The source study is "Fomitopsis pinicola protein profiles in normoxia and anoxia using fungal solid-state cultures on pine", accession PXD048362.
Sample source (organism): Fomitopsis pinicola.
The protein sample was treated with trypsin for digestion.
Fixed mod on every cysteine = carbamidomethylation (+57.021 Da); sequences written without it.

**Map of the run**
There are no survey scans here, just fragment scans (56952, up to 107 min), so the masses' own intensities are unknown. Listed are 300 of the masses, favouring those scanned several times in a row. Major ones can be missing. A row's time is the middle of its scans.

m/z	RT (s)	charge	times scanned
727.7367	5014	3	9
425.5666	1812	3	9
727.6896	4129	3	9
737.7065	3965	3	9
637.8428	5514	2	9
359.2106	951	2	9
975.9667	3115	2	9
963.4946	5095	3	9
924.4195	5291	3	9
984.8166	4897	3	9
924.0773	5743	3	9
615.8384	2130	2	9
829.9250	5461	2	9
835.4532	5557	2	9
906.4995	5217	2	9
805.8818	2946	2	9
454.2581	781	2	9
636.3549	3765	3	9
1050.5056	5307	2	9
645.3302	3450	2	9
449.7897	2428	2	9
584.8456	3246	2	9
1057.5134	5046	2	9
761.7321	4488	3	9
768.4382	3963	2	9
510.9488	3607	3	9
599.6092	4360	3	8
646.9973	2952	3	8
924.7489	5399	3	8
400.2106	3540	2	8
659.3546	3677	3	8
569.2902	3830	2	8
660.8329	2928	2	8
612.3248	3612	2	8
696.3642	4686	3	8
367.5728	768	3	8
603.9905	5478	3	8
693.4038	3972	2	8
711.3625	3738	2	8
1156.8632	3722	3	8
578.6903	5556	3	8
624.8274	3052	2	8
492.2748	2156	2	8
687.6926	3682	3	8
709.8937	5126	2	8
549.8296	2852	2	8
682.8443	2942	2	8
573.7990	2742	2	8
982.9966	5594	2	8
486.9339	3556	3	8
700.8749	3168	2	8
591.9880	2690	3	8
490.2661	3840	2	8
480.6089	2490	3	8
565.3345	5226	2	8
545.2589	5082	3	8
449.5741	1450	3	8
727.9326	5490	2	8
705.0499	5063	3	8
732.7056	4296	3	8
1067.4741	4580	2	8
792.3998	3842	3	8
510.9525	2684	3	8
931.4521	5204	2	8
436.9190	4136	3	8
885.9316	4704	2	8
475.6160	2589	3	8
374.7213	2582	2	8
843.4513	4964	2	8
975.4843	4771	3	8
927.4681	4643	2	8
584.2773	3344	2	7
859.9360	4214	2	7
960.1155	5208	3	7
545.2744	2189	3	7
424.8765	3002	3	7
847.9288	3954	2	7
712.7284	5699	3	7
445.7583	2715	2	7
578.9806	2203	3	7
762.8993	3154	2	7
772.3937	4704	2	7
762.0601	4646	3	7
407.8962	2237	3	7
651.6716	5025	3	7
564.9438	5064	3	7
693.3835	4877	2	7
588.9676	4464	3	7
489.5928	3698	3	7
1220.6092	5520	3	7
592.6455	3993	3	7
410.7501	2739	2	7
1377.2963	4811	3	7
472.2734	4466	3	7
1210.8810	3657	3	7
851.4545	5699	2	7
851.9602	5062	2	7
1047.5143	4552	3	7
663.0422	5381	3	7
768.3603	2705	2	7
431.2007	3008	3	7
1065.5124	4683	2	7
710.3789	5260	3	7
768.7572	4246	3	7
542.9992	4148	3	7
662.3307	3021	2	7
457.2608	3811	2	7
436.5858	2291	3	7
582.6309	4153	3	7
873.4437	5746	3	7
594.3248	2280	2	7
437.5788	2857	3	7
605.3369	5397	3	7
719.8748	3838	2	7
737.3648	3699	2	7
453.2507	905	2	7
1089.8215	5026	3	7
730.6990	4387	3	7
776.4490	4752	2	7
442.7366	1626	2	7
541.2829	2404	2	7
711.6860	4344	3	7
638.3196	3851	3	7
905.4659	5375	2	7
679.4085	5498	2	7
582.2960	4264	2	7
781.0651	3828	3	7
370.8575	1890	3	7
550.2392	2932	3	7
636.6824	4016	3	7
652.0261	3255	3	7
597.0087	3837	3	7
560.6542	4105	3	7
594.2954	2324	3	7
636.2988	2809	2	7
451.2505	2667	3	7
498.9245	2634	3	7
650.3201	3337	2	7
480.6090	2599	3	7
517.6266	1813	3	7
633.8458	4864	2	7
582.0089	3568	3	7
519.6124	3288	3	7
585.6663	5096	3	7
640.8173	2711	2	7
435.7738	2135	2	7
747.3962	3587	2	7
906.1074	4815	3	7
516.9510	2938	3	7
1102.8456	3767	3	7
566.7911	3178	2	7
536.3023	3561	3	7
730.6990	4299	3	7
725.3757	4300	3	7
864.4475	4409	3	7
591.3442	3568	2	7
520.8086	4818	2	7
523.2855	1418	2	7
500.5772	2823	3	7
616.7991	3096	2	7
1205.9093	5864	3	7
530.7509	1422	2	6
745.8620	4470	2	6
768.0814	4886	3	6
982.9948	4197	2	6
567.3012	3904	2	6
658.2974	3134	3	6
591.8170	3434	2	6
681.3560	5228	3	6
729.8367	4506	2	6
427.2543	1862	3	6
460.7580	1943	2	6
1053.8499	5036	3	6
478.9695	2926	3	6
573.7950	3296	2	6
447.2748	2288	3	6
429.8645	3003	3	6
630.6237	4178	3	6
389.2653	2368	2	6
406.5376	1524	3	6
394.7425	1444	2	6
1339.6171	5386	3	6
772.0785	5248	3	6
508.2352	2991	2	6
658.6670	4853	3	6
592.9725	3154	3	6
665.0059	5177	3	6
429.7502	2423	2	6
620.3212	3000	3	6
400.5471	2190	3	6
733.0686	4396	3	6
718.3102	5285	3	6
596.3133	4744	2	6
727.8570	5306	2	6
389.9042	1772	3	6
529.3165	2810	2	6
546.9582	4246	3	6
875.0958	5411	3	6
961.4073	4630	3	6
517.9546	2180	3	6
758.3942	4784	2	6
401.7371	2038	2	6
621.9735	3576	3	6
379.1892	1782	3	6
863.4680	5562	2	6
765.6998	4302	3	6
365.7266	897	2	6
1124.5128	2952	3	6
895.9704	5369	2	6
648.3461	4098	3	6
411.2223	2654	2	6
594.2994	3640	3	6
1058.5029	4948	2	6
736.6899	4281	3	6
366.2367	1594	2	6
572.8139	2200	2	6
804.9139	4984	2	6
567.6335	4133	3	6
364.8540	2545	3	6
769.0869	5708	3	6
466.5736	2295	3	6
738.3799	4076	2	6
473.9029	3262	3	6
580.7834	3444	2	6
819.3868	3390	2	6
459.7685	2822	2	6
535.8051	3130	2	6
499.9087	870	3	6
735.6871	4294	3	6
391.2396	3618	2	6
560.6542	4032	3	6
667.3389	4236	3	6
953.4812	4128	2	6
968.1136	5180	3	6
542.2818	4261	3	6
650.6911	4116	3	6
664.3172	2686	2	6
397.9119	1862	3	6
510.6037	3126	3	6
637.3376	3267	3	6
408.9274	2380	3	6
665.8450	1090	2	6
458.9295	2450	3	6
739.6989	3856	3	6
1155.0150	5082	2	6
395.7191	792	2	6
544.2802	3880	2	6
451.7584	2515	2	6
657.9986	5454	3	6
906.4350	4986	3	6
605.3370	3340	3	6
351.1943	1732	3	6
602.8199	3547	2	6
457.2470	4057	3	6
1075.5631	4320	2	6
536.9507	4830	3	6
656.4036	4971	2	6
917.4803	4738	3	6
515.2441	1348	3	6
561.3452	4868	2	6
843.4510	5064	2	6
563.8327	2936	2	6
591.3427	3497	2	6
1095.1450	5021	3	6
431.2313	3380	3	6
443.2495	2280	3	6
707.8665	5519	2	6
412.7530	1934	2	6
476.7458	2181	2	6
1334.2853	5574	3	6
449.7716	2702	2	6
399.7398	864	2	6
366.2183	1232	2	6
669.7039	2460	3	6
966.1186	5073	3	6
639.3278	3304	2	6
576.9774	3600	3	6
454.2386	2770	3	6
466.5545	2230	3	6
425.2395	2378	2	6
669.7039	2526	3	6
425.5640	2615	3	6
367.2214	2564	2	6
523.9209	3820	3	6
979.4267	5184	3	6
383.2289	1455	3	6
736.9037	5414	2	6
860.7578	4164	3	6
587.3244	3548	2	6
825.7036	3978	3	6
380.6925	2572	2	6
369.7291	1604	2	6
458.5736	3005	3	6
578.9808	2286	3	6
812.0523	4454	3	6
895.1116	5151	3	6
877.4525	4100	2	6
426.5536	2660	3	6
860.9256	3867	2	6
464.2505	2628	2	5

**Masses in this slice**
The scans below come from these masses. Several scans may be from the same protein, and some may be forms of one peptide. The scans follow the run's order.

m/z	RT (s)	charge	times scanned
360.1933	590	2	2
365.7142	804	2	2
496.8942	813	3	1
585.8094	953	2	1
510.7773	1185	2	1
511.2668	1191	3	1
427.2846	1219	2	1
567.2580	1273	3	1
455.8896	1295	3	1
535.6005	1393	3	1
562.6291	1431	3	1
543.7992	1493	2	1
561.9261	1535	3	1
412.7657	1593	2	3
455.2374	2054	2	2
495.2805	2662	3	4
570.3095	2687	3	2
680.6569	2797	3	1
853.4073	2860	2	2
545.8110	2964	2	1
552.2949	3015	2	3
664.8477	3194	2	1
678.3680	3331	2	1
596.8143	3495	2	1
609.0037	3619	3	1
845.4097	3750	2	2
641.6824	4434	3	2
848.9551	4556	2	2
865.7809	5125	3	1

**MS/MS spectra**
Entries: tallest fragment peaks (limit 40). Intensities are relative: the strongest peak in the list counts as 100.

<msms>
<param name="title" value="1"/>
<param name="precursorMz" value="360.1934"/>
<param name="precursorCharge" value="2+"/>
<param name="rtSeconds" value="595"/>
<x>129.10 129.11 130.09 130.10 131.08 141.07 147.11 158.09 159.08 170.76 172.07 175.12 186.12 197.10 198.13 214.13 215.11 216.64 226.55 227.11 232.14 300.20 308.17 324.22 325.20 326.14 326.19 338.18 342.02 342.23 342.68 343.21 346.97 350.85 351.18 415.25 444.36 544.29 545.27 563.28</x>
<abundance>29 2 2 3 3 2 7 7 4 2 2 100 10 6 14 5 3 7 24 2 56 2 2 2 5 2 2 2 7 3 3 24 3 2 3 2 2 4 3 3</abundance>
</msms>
Candidate: no confident match

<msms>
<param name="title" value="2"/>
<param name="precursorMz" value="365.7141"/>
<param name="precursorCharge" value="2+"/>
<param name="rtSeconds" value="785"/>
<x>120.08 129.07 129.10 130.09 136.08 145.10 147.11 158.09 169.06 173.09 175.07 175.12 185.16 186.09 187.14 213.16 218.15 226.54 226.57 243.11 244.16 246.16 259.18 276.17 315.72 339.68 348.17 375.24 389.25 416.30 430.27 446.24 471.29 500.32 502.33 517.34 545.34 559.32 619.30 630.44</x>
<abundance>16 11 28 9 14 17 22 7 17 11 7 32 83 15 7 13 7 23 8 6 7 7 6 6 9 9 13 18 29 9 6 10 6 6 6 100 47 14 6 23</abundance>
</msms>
Candidate: GQGIVTR
Assignment confidence: 75%
Matched peaks: 158.09 = a2, 169.06 = b2-NH3, 175.12 = y1, 186.09 = b2, 243.11 = b3, 276.17 = y2, 375.24 = y3, 471.29 = y4-NH3, 545.34 = y5

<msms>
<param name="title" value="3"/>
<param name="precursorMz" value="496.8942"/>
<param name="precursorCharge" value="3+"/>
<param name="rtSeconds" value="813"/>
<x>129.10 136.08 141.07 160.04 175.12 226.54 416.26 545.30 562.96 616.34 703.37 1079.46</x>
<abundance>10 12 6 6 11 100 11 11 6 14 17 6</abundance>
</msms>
Candidate: ICHNCTSAELQR
Assignment confidence: 90%
Matched peaks: 175.12 = y1, 416.26 = y3, 545.30 = y4, 616.34 = y5, 703.37 = y6

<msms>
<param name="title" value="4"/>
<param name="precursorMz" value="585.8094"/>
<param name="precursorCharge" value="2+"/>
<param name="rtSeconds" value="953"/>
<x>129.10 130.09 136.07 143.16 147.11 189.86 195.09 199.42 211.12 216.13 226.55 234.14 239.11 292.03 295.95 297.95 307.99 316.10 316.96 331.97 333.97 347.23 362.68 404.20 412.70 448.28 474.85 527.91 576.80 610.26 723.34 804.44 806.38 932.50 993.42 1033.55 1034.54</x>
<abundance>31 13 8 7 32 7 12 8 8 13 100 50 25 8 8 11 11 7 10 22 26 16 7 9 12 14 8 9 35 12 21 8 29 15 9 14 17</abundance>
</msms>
Candidate: HTQENITLSK
Assignment confidence: 99%
Matched peaks: 129.10 = y1-H2O, 130.09 = y1-NH3, 147.11 = y1, 211.12 = a2, 216.13 = y2-H2O, 234.14 = y2, 239.11 = b2, 347.23 = y3, 412.70 = b7++, 448.28 = y4, 576.80 = p-H2O++, 610.26 = b5, 723.34 = b6, 804.44 = y7, 806.38 = b7-H2O, 932.50 = y8, 1033.55 = y9

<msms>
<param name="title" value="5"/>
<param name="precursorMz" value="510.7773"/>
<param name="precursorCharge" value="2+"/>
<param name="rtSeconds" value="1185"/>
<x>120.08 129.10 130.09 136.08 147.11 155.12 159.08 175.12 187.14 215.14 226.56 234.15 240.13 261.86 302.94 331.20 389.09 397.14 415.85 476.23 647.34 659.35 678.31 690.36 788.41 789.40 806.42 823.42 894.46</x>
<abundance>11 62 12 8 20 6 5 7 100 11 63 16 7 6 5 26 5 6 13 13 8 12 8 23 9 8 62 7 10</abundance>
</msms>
Candidate: TIFGRDPSK
Assignment confidence: 99%
Matched peaks: 120.08 = immonium F, 129.10 = y1-H2O, 130.09 = y1-NH3, 147.11 = y1, 187.14 = a2, 215.14 = b2, 234.15 = y2, 331.20 = y3, 476.23 = int. FGRD, 659.35 = y6, 690.36 = b6, 788.41 = y7-H2O, 789.40 = y7-NH3, 806.42 = y7

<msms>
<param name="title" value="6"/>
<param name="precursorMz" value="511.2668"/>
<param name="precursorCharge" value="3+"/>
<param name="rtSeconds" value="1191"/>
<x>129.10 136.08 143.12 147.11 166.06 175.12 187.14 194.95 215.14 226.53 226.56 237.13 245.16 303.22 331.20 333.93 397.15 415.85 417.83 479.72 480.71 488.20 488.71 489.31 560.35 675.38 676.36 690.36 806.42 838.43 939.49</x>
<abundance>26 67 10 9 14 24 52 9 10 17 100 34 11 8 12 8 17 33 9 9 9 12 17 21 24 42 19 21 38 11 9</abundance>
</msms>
Candidate: VHIDQTYDASVKR
Assignment confidence: 99%
Matched peaks: 136.08 = immonium Y, 175.12 = y1, 237.13 = b2, 245.16 = y4++, 303.22 = y2, 489.31 = y4, 560.35 = y5, 675.38 = y6, 838.43 = y7, 939.49 = y8

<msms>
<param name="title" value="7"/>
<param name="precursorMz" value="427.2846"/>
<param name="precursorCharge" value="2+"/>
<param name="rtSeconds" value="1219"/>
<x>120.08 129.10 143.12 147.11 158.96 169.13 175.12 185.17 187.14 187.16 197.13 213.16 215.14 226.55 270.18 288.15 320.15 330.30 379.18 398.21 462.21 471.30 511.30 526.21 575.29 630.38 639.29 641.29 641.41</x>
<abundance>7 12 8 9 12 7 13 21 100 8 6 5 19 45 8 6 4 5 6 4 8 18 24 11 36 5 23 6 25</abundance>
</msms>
Candidate: LVGLPAKR
Assignment confidence: 90%
Matched peaks: 175.12 = y1, 185.17 = a2, 213.16 = b2, 270.18 = b3, 471.30 = y4, 641.41 = y6

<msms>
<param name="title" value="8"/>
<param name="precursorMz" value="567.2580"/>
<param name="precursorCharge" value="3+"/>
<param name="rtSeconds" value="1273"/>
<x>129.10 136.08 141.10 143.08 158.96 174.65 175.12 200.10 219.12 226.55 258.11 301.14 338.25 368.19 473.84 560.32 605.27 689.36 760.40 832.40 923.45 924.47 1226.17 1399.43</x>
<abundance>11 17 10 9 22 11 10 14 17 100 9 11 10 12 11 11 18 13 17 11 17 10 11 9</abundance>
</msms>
Candidate: M[+15.9949]VSDAEQYAEADKAR
Assignment confidence: 90%
Matched peaks: 136.08 = immonium Y, 175.12 = y1, 219.12 = a2, 560.32 = y5, 689.36 = y6, 760.40 = y7, 923.45 = y8

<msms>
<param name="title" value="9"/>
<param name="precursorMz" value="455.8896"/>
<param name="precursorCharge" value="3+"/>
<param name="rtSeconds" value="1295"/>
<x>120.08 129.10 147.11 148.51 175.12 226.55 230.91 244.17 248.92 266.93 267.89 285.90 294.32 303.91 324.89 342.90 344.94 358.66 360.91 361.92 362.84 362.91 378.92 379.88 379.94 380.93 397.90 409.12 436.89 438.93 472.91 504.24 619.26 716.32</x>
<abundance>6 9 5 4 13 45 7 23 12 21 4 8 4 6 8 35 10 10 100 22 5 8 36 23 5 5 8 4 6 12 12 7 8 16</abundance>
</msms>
Candidate: VHYHLPDEAER
Assignment confidence: 80%
Matched peaks: 175.12 = y1, 358.66 = y6++, 504.24 = y4, 619.26 = y5, 716.32 = y6

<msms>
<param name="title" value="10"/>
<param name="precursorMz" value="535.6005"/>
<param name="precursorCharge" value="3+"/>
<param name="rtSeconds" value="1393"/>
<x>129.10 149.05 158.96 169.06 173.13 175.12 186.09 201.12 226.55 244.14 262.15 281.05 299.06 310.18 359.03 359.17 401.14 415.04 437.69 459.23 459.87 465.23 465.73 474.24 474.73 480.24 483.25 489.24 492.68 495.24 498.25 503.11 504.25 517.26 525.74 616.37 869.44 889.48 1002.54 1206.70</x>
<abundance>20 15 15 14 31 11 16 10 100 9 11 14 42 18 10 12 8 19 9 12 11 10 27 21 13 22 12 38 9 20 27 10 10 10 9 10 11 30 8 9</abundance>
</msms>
Candidate: GQAGDSSISADAIREK
Assignment confidence: 90%
Matched peaks: 129.10 = y1-H2O, 169.06 = b2-NH3, 186.09 = b2, 616.37 = y5, 889.48 = y8, 1002.54 = y9

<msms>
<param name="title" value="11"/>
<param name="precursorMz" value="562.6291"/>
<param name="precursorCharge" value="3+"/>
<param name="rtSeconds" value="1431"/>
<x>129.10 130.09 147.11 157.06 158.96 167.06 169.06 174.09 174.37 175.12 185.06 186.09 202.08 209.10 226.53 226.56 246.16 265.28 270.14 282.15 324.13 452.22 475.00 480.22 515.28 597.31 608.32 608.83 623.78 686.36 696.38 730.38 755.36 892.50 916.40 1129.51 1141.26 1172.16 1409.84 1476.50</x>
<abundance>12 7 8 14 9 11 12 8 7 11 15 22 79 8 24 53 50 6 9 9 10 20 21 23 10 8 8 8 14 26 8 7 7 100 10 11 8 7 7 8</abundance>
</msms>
Candidate: SNIGVDAHPVVVHDAR
Assignment confidence: 99%
Matched peaks: 174.09 = a2, 175.12 = y1, 185.06 = b2-NH3, 202.08 = b2, 209.10 = int. AH, 246.16 = y2, 324.13 = int. DAH, 515.28 = y9++, 597.31 = y5, 608.32 = y11++, 608.83 = y11++ isotope, 686.36 = y13++, 696.38 = y6, 892.50 = y8

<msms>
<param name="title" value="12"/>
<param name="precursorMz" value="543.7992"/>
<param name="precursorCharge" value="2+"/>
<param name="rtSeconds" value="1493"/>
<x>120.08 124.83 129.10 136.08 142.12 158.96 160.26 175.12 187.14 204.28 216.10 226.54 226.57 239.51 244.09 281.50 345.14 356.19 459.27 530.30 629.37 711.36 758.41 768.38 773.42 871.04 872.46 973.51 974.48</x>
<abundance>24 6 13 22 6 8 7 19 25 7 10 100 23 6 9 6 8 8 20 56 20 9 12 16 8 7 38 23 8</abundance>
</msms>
Candidate: ITNEVAGINR
Assignment confidence: 99%
Matched peaks: 175.12 = y1, 187.14 = a2, 216.10 = int. TN, 459.27 = y4, 530.30 = y5, 629.37 = y6, 758.41 = y7, 872.46 = y8, 973.51 = y9

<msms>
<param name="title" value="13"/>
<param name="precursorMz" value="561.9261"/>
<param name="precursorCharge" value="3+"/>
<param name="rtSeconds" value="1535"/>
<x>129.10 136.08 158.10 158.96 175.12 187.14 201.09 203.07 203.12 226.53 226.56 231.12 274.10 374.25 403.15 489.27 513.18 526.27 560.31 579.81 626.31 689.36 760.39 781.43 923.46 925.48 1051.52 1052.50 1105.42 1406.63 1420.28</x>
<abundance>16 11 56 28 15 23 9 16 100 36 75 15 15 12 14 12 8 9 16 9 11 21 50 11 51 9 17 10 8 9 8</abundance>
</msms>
Compared with scan 8, the neutral mass is about 16.00 Da lighter. The peaks in common include scan 8's y1, y5, y6, y7 and y8.
Candidate: MVSDAEQYAEADKAR
Assignment confidence: 99%
Matched peaks: 136.08 = immonium Y, 175.12 = y1, 201.09 = int. AE, 203.07 = int. SD, 203.12 = a2, 231.12 = b2, 274.10 = int. SDA, 374.25 = y3, 403.15 = int. SDAE, 489.27 = y4, 526.27 = y9++, 560.31 = y5, 626.31 = y11++, 689.36 = y6, 760.39 = y7, 923.46 = y8, 1051.52 = y9

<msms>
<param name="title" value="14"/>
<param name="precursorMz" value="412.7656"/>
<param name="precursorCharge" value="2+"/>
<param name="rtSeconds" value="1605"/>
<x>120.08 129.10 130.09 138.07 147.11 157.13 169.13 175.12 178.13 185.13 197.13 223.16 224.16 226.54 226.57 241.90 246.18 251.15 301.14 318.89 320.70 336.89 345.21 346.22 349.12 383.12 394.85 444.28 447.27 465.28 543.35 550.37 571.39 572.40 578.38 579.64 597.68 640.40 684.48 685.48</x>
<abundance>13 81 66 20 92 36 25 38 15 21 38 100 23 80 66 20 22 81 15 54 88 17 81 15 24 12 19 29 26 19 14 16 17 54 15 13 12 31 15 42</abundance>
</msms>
Candidate: LAPVVPTK
Assignment confidence: 99%
Matched peaks: 129.10 = y1-H2O, 130.09 = y1-NH3, 147.11 = y1, 157.13 = a2, 185.13 = b2, 320.70 = y6++, 345.21 = y3, 444.28 = y4, 543.35 = y5, 640.40 = y6

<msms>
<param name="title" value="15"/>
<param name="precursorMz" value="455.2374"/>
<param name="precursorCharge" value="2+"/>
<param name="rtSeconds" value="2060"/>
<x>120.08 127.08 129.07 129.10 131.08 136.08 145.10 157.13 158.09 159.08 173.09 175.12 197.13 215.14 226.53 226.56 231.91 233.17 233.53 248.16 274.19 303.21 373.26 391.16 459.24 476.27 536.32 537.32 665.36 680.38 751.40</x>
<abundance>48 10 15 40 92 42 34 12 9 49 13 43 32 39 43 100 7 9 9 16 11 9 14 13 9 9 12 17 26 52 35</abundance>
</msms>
Candidate: SAAGFDLTK
Assignment confidence: 90%
Matched peaks: 120.08 = immonium F, 129.10 = y1-H2O, 131.08 = a2, 159.08 = b2, 248.16 = y2, 391.16 = int. AGFD, 459.24 = y4-NH3, 476.27 = y4, 751.40 = y7

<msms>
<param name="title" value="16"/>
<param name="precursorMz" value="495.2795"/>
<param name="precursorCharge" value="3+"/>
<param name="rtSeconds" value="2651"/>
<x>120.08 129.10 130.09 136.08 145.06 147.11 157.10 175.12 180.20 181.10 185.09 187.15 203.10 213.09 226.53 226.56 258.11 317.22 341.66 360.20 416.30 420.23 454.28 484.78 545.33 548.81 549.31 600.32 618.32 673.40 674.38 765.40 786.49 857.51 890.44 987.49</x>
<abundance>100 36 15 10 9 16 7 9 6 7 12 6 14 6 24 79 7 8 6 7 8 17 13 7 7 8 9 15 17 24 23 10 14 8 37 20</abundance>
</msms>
Candidate: QEIQQAIQELRK
Assignment confidence: 99%
Matched peaks: 129.10 = y1-H2O, 130.09 = y1-NH3, 147.11 = y1, 258.11 = b2, 416.30 = y3, 484.78 = y8-NH3++, 545.33 = y4, 548.81 = y9-NH3++, 549.31 = y9-NH3++ isotope, 673.40 = y5, 786.49 = y6, 857.51 = y7

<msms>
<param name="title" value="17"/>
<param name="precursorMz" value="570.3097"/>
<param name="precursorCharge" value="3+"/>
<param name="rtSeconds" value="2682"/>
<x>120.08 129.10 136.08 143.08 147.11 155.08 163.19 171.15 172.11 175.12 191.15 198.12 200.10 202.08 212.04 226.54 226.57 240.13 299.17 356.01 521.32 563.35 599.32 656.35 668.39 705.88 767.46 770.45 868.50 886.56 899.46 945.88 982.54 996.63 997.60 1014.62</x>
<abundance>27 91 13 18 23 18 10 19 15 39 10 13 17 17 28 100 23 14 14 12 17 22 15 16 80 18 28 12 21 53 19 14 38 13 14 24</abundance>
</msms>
Candidate: QAVVNSQNTVFAFKR
Assignment confidence: 99%
Matched peaks: 120.08 = immonium F, 172.11 = a2, 175.12 = y1, 200.10 = b2, 299.17 = b3, 521.32 = y4, 599.32 = b6, 656.35 = y11++, 668.39 = y5, 705.88 = y12++, 767.46 = y6, 868.50 = y7, 982.54 = y8

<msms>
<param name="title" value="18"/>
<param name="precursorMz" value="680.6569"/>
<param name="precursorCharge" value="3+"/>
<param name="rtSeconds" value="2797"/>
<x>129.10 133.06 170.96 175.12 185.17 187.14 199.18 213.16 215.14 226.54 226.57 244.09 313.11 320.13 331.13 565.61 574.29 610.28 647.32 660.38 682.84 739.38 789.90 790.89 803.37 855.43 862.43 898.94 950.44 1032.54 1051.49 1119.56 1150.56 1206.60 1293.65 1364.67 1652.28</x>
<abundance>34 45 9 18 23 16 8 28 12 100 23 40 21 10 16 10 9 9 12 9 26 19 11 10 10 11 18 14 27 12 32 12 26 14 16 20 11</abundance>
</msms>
Candidate: DQSMTIASSSGLSDKDIER
Assignment confidence: 99%
Matched peaks: 175.12 = y1, 187.14 = int. TI-CO, 215.14 = int. TI, 244.09 = b2, 313.11 = b3-H2O, 320.13 = int. SMT, 331.13 = b3, 647.32 = y12++, 660.38 = y5, 682.84 = y13++, 739.38 = y14++, 789.90 = y15++, 803.37 = b16-H2O++, 855.43 = y16++, 862.43 = y7, 898.94 = y17++, 1032.54 = y9, 1119.56 = y10, 1206.60 = y11, 1364.67 = y13

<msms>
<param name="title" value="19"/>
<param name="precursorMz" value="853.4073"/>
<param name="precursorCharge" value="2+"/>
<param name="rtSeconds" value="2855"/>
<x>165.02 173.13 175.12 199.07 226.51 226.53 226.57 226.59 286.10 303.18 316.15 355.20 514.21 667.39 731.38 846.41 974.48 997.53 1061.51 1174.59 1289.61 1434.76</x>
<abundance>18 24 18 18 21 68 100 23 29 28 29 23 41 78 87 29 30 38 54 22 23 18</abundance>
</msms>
Candidate: ESSLDLSQDPM[+15.9949]AIQR
Assignment confidence: 99%
Matched peaks: 175.12 = y1, 199.07 = b2-H2O, 286.10 = b3-H2O, 303.18 = y2, 316.15 = int. SLD, 514.21 = b5-H2O, 667.39 = y6-CH4SO, 731.38 = y6, 846.41 = y7, 974.48 = y8, 1061.51 = y9, 1174.59 = y10, 1289.61 = y11

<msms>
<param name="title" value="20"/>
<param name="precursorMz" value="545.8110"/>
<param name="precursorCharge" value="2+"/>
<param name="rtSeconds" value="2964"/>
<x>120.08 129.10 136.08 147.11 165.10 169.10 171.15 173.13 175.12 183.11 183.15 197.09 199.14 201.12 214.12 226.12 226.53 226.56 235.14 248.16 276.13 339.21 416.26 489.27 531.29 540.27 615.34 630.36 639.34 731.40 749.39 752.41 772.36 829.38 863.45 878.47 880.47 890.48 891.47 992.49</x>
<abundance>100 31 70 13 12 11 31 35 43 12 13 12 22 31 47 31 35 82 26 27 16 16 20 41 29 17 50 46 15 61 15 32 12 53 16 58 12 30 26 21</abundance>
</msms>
Candidate: LPQLVYETK
Assignment confidence: 99%
Matched peaks: 129.10 = y1-H2O, 136.08 = immonium Y, 147.11 = y1, 183.15 = a2, 248.16 = y2, 339.21 = b3, 489.27 = y8++, 540.27 = y4, 639.34 = y5, 752.41 = y6, 863.45 = y7-NH3, 880.47 = y7
Apparently also in the isolation window: VNFTVDQIR [z=2] - 175.12 = y1, 214.12 = b2, 416.26 = y3, 531.29 = y4, 630.36 = y5, 731.40 = y6, 878.47 = y7

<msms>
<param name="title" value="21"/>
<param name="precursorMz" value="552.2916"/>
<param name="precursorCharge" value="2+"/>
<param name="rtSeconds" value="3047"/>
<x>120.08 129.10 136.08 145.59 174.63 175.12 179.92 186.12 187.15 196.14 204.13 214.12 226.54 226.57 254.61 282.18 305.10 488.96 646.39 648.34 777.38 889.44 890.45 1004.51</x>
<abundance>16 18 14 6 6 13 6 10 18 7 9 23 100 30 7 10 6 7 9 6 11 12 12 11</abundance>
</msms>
Candidate: VNIEVDMVGK
Assignment confidence: 99%
Matched peaks: 129.10 = y1-H2O, 186.12 = a2, 204.13 = y2, 214.12 = b2, 648.34 = y6, 777.38 = y7, 1004.51 = y9

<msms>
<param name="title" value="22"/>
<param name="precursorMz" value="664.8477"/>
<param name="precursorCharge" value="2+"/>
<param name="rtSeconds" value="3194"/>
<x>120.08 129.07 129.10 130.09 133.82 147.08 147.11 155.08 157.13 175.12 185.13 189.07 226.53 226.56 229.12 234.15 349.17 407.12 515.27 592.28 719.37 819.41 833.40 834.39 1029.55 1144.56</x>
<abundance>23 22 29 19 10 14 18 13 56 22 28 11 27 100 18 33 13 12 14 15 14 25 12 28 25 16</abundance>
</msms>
Candidate: AIDPLNIM[+15.9949]NPSK
Assignment confidence: 99%
Matched peaks: 129.10 = y1-H2O, 130.09 = y1-NH3, 147.11 = y1, 157.13 = a2, 185.13 = b2, 229.12 = int. ID, 234.15 = y2, 515.27 = y9++, 592.28 = y5, 819.41 = y7, 1029.55 = y9, 1144.56 = y10

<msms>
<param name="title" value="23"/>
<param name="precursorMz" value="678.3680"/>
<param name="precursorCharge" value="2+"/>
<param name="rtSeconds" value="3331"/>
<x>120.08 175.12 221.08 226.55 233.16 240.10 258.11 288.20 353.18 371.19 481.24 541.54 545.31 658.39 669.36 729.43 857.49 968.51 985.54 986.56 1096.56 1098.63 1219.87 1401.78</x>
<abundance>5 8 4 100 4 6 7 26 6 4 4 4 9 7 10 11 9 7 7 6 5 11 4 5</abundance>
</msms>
Relative to scan 16, the neutral mass is about 128.10 Da lighter. Recurring here: scan 16's b2. Moved by the same mass: scan 16's y3 to 288.20 (y2 here), y5 to 545.31 (y4 here), y6 to 658.39 (y5 here), y7 to 729.43 (y6 here).
Candidate: QEIQQAIQELR
Assignment confidence: 99%
Matched peaks: 175.12 = y1, 240.10 = b2-H2O, 258.11 = b2, 288.20 = y2, 353.18 = b3-H2O, 371.19 = b3, 481.24 = b4-H2O, 545.31 = y4, 658.39 = y5, 669.36 = p-H2O++, 729.43 = y6, 857.49 = y7, 968.51 = y8-NH3, 985.54 = y8, 1098.63 = y9

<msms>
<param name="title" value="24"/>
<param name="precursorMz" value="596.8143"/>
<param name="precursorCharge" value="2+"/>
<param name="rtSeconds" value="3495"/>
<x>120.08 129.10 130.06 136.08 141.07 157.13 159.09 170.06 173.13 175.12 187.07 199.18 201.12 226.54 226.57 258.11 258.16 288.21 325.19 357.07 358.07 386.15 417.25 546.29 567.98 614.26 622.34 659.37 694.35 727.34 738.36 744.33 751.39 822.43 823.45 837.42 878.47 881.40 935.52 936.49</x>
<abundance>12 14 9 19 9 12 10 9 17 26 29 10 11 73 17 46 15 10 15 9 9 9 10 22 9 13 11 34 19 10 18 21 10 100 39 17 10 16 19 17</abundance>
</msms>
Candidate: ADAIYIEEIR
Assignment confidence: 99%
Matched peaks: 136.08 = immonium Y, 175.12 = y1, 187.07 = b2, 258.11 = b3, 288.21 = y2, 417.25 = y3, 546.29 = y4, 659.37 = y5, 822.43 = y6, 935.52 = y7

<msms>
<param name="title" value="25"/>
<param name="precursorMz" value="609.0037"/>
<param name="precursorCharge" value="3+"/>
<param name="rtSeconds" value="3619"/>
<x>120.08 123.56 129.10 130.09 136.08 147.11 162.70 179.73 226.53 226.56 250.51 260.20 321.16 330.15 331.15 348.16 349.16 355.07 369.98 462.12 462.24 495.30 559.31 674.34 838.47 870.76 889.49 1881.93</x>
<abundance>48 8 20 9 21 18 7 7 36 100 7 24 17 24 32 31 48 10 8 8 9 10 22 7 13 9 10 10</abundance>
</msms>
Candidate: KALPEEGLVLTDPDSLK
Assignment confidence: 90%
Matched peaks: 129.10 = y1-H2O, 130.09 = y1-NH3, 147.11 = y1, 260.20 = y2, 559.31 = y5, 674.34 = y6, 838.47 = b8

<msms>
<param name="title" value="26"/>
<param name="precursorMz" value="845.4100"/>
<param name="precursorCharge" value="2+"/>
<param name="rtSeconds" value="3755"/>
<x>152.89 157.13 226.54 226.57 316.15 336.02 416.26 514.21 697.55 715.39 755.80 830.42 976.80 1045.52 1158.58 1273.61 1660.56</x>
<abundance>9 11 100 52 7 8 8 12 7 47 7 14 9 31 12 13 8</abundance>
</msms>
Relative to scan 19, this peptide measures about 15.99 Da lighter. Moved by the same mass: scan 19's y6 to 715.39, y7 to 830.42, y9 to 1045.52, y10 to 1158.58, y11 to 1273.61.
Candidate: ESSLDLSQDPMAIQR
Assignment confidence: 90%
Matched peaks: 316.15 = int. SLD, 416.26 = y3, 514.21 = b5-H2O, 715.39 = y6, 830.42 = y7, 1045.52 = y9, 1158.58 = y10, 1273.61 = y11

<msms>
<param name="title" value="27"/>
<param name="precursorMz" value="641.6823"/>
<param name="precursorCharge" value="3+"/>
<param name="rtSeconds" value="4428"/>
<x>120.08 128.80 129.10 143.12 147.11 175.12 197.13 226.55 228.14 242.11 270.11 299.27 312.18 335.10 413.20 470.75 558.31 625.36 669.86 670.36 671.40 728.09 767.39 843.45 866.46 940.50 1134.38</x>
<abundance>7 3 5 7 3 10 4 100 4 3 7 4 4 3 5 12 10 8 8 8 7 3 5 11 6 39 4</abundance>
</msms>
Candidate: VPESVITASVPGDIFVHR
Assignment confidence: 99%
Matched peaks: 120.08 = immonium F, 175.12 = y1, 197.13 = b2, 270.11 = int. PGD, 312.18 = y2, 413.20 = b4, 470.75 = y8++, 558.31 = y4, 625.36 = b6, 671.40 = y5, 843.45 = y7, 866.46 = b9-H2O, 940.50 = y8

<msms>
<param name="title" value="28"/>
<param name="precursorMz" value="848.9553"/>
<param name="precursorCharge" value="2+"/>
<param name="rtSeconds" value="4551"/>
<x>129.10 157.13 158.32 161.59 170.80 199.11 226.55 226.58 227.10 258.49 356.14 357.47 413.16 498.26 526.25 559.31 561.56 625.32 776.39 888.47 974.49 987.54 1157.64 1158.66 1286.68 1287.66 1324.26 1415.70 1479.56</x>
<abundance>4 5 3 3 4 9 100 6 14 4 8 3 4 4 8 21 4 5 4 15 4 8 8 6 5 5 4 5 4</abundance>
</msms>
Candidate: ALPEEGLVLTDPDSLK
Assignment confidence: 90%
Matched peaks: 129.10 = y1-H2O, 157.13 = a2, 356.14 = int. PEE, 559.31 = y5, 888.47 = y8, 987.54 = y9, 1157.64 = y11, 1286.68 = y12

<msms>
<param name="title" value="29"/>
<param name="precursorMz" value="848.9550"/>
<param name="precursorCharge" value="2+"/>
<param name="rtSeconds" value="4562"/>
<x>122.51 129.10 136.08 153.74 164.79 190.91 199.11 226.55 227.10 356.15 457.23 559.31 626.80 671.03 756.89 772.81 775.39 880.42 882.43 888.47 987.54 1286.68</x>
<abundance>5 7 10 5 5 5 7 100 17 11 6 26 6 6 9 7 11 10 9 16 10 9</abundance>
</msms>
The same precursor as scan 28 and at about the same time. Shared peaks include scan 28's y5, y8, y9 and y12.
Candidate: ALPEEGLVLTDPDSLK
Assignment confidence: 90%
Matched peaks: 129.10 = y1-H2O, 356.15 = int. PEE, 559.31 = y5, 756.89 = y14++, 775.39 = y7, 888.47 = y8, 987.54 = y9, 1286.68 = y12

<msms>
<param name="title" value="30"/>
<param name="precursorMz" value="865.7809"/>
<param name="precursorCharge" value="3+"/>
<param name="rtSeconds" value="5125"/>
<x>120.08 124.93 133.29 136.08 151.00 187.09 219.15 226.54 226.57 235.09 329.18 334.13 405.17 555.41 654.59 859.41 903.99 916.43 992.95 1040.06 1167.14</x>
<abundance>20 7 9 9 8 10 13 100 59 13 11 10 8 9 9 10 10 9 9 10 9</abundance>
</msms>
Candidate: MMAAINSAGEVSRPLPISDTLFFK
Assignment confidence: 45%
Matched peaks: 120.08 = immonium F, 235.09 = a2, 334.13 = b3, 405.17 = b4, 1167.14 = y22++

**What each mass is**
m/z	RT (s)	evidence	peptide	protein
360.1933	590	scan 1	unassigned	-
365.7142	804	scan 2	GQGIVTR (uncertain)	Dynamin protein dnm1 (S8EXQ4), if the peptide is right
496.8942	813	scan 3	ICHNCTSAELQR	Dynamin protein dnm1 (S8EXQ4)
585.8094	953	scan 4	HTQENITLSK	Riboflavin synthase (S8FDY5)
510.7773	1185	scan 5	TIFGRDPSK	Iron-sulfur cluster biogenesis chaperone, mitochondrial (S8G810)
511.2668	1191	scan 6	VHIDQTYDASVKR	Methyltransferase (S8DIJ4)
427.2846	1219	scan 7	LVGLPAKR	Iron-sulfur cluster biogenesis chaperone, mitochondrial (S8G810)
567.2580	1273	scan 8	M[+15.9949]VSDAEQYAEADKAR	Iron-sulfur cluster biogenesis chaperone, mitochondrial (S8G810)
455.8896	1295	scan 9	VHYHLPDEAER (uncertain)	Methyltransferase (S8DIJ4), if the peptide is right
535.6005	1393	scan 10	GQAGDSSISADAIREK	Iron-sulfur cluster biogenesis chaperone, mitochondrial (S8G810)
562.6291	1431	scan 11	SNIGVDAHPVVVHDAR	Methyltransferase (S8DIJ4)
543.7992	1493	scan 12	ITNEVAGINR	GMP synthase [glutamine-hydrolyzing] (S8E9L4)
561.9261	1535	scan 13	MVSDAEQYAEADKAR	Iron-sulfur cluster biogenesis chaperone, mitochondrial (S8G810)
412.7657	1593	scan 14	LAPVVPTK	D-lactate dehydrogenase (cytochrome) (S8ESF5)
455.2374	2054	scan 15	SAAGFDLTK	D-lactate dehydrogenase (cytochrome) (S8ESF5)
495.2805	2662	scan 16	QEIQQAIQELRK	D-lactate dehydrogenase (cytochrome) (S8ESF5)
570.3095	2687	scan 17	QAVVNSQNTVFAFKR	Iron-sulfur cluster biogenesis chaperone, mitochondrial (S8G810)
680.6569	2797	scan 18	DQSMTIASSSGLSDKDIER	Iron-sulfur cluster biogenesis chaperone, mitochondrial (S8G810)
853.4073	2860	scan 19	ESSLDLSQDPM[+15.9949]AIQR	Iron-sulfur cluster biogenesis chaperone, mitochondrial (S8G810)
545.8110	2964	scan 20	LPQLVYETK	D-lactate dehydrogenase (cytochrome) (S8ESF5)
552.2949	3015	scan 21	VNIEVDMVGK	Riboflavin synthase (S8FDY5)
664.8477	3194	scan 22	AIDPLNIM[+15.9949]NPSK	D-lactate dehydrogenase (cytochrome) (S8ESF5)
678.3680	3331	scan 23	QEIQQAIQELR	D-lactate dehydrogenase (cytochrome) (S8ESF5)
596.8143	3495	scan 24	ADAIYIEEIR	GMP synthase [glutamine-hydrolyzing] (S8E9L4)
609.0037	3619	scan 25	KALPEEGLVLTDPDSLK	D-lactate dehydrogenase (cytochrome) (S8ESF5)
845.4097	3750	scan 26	ESSLDLSQDPMAIQR	Iron-sulfur cluster biogenesis chaperone, mitochondrial (S8G810)
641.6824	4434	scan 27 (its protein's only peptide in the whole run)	VPESVITASVPGDIFVHR	carbonic anhydrase (S8E1C4) (rests on one peptide)
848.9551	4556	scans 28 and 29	ALPEEGLVLTDPDSLK	D-lactate dehydrogenase (cytochrome) (S8ESF5)
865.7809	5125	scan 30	MMAAINSAGEVSRPLPISDTLFFK (only a guess)	D-lactate dehydrogenase (cytochrome) (S8ESF5), if the peptide is right

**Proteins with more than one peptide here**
- Scans 4 and 21: 2 peptides of Riboflavin synthase (FOMPIDRAFT_1025294, S8FDY5, Fomitopsis schrenkii). These scans cover residues 175-184 and 191-200 of its 236 residues.
- Scans 5, 7, 8, 10, 13, 17, 18, 19 and 26: 7 peptides of Iron-sulfur cluster biogenesis chaperone, mitochondrial (FOMPIDRAFT_1044710, S8G810, Fomitopsis schrenkii). These scans cover residues 82-104, 279-293, 387-395, 528-561 and 611-626 of its 666 residues.
- Scans 6 and 11: 2 peptides of Methyltransferase (FOMPIDRAFT_152766, S8DIJ4, Fomitopsis schrenkii). These scans cover residues 43-58 and 138-150 of its 281 residues. Scan 9 may belong here too.
- Scans 12 and 24: 2 peptides of GMP synthase [glutamine-hydrolyzing] (FOMPIDRAFT_1161212, S8E9L4, Fomitopsis schrenkii). These scans cover residues 441-450 and 514-523 of its 539 residues.
- Scans 14, 15, 16, 20, 22, 23, 25, 28 and 29: 8 peptides of D-lactate dehydrogenase (cytochrome) (FOMPIDRAFT_134292, S8ESF5, Fomitopsis schrenkii). These scans cover residues 64-91, 253-261, 280-287, 419-427 and 513-524 of its 537 residues. Scan 30 may belong here too.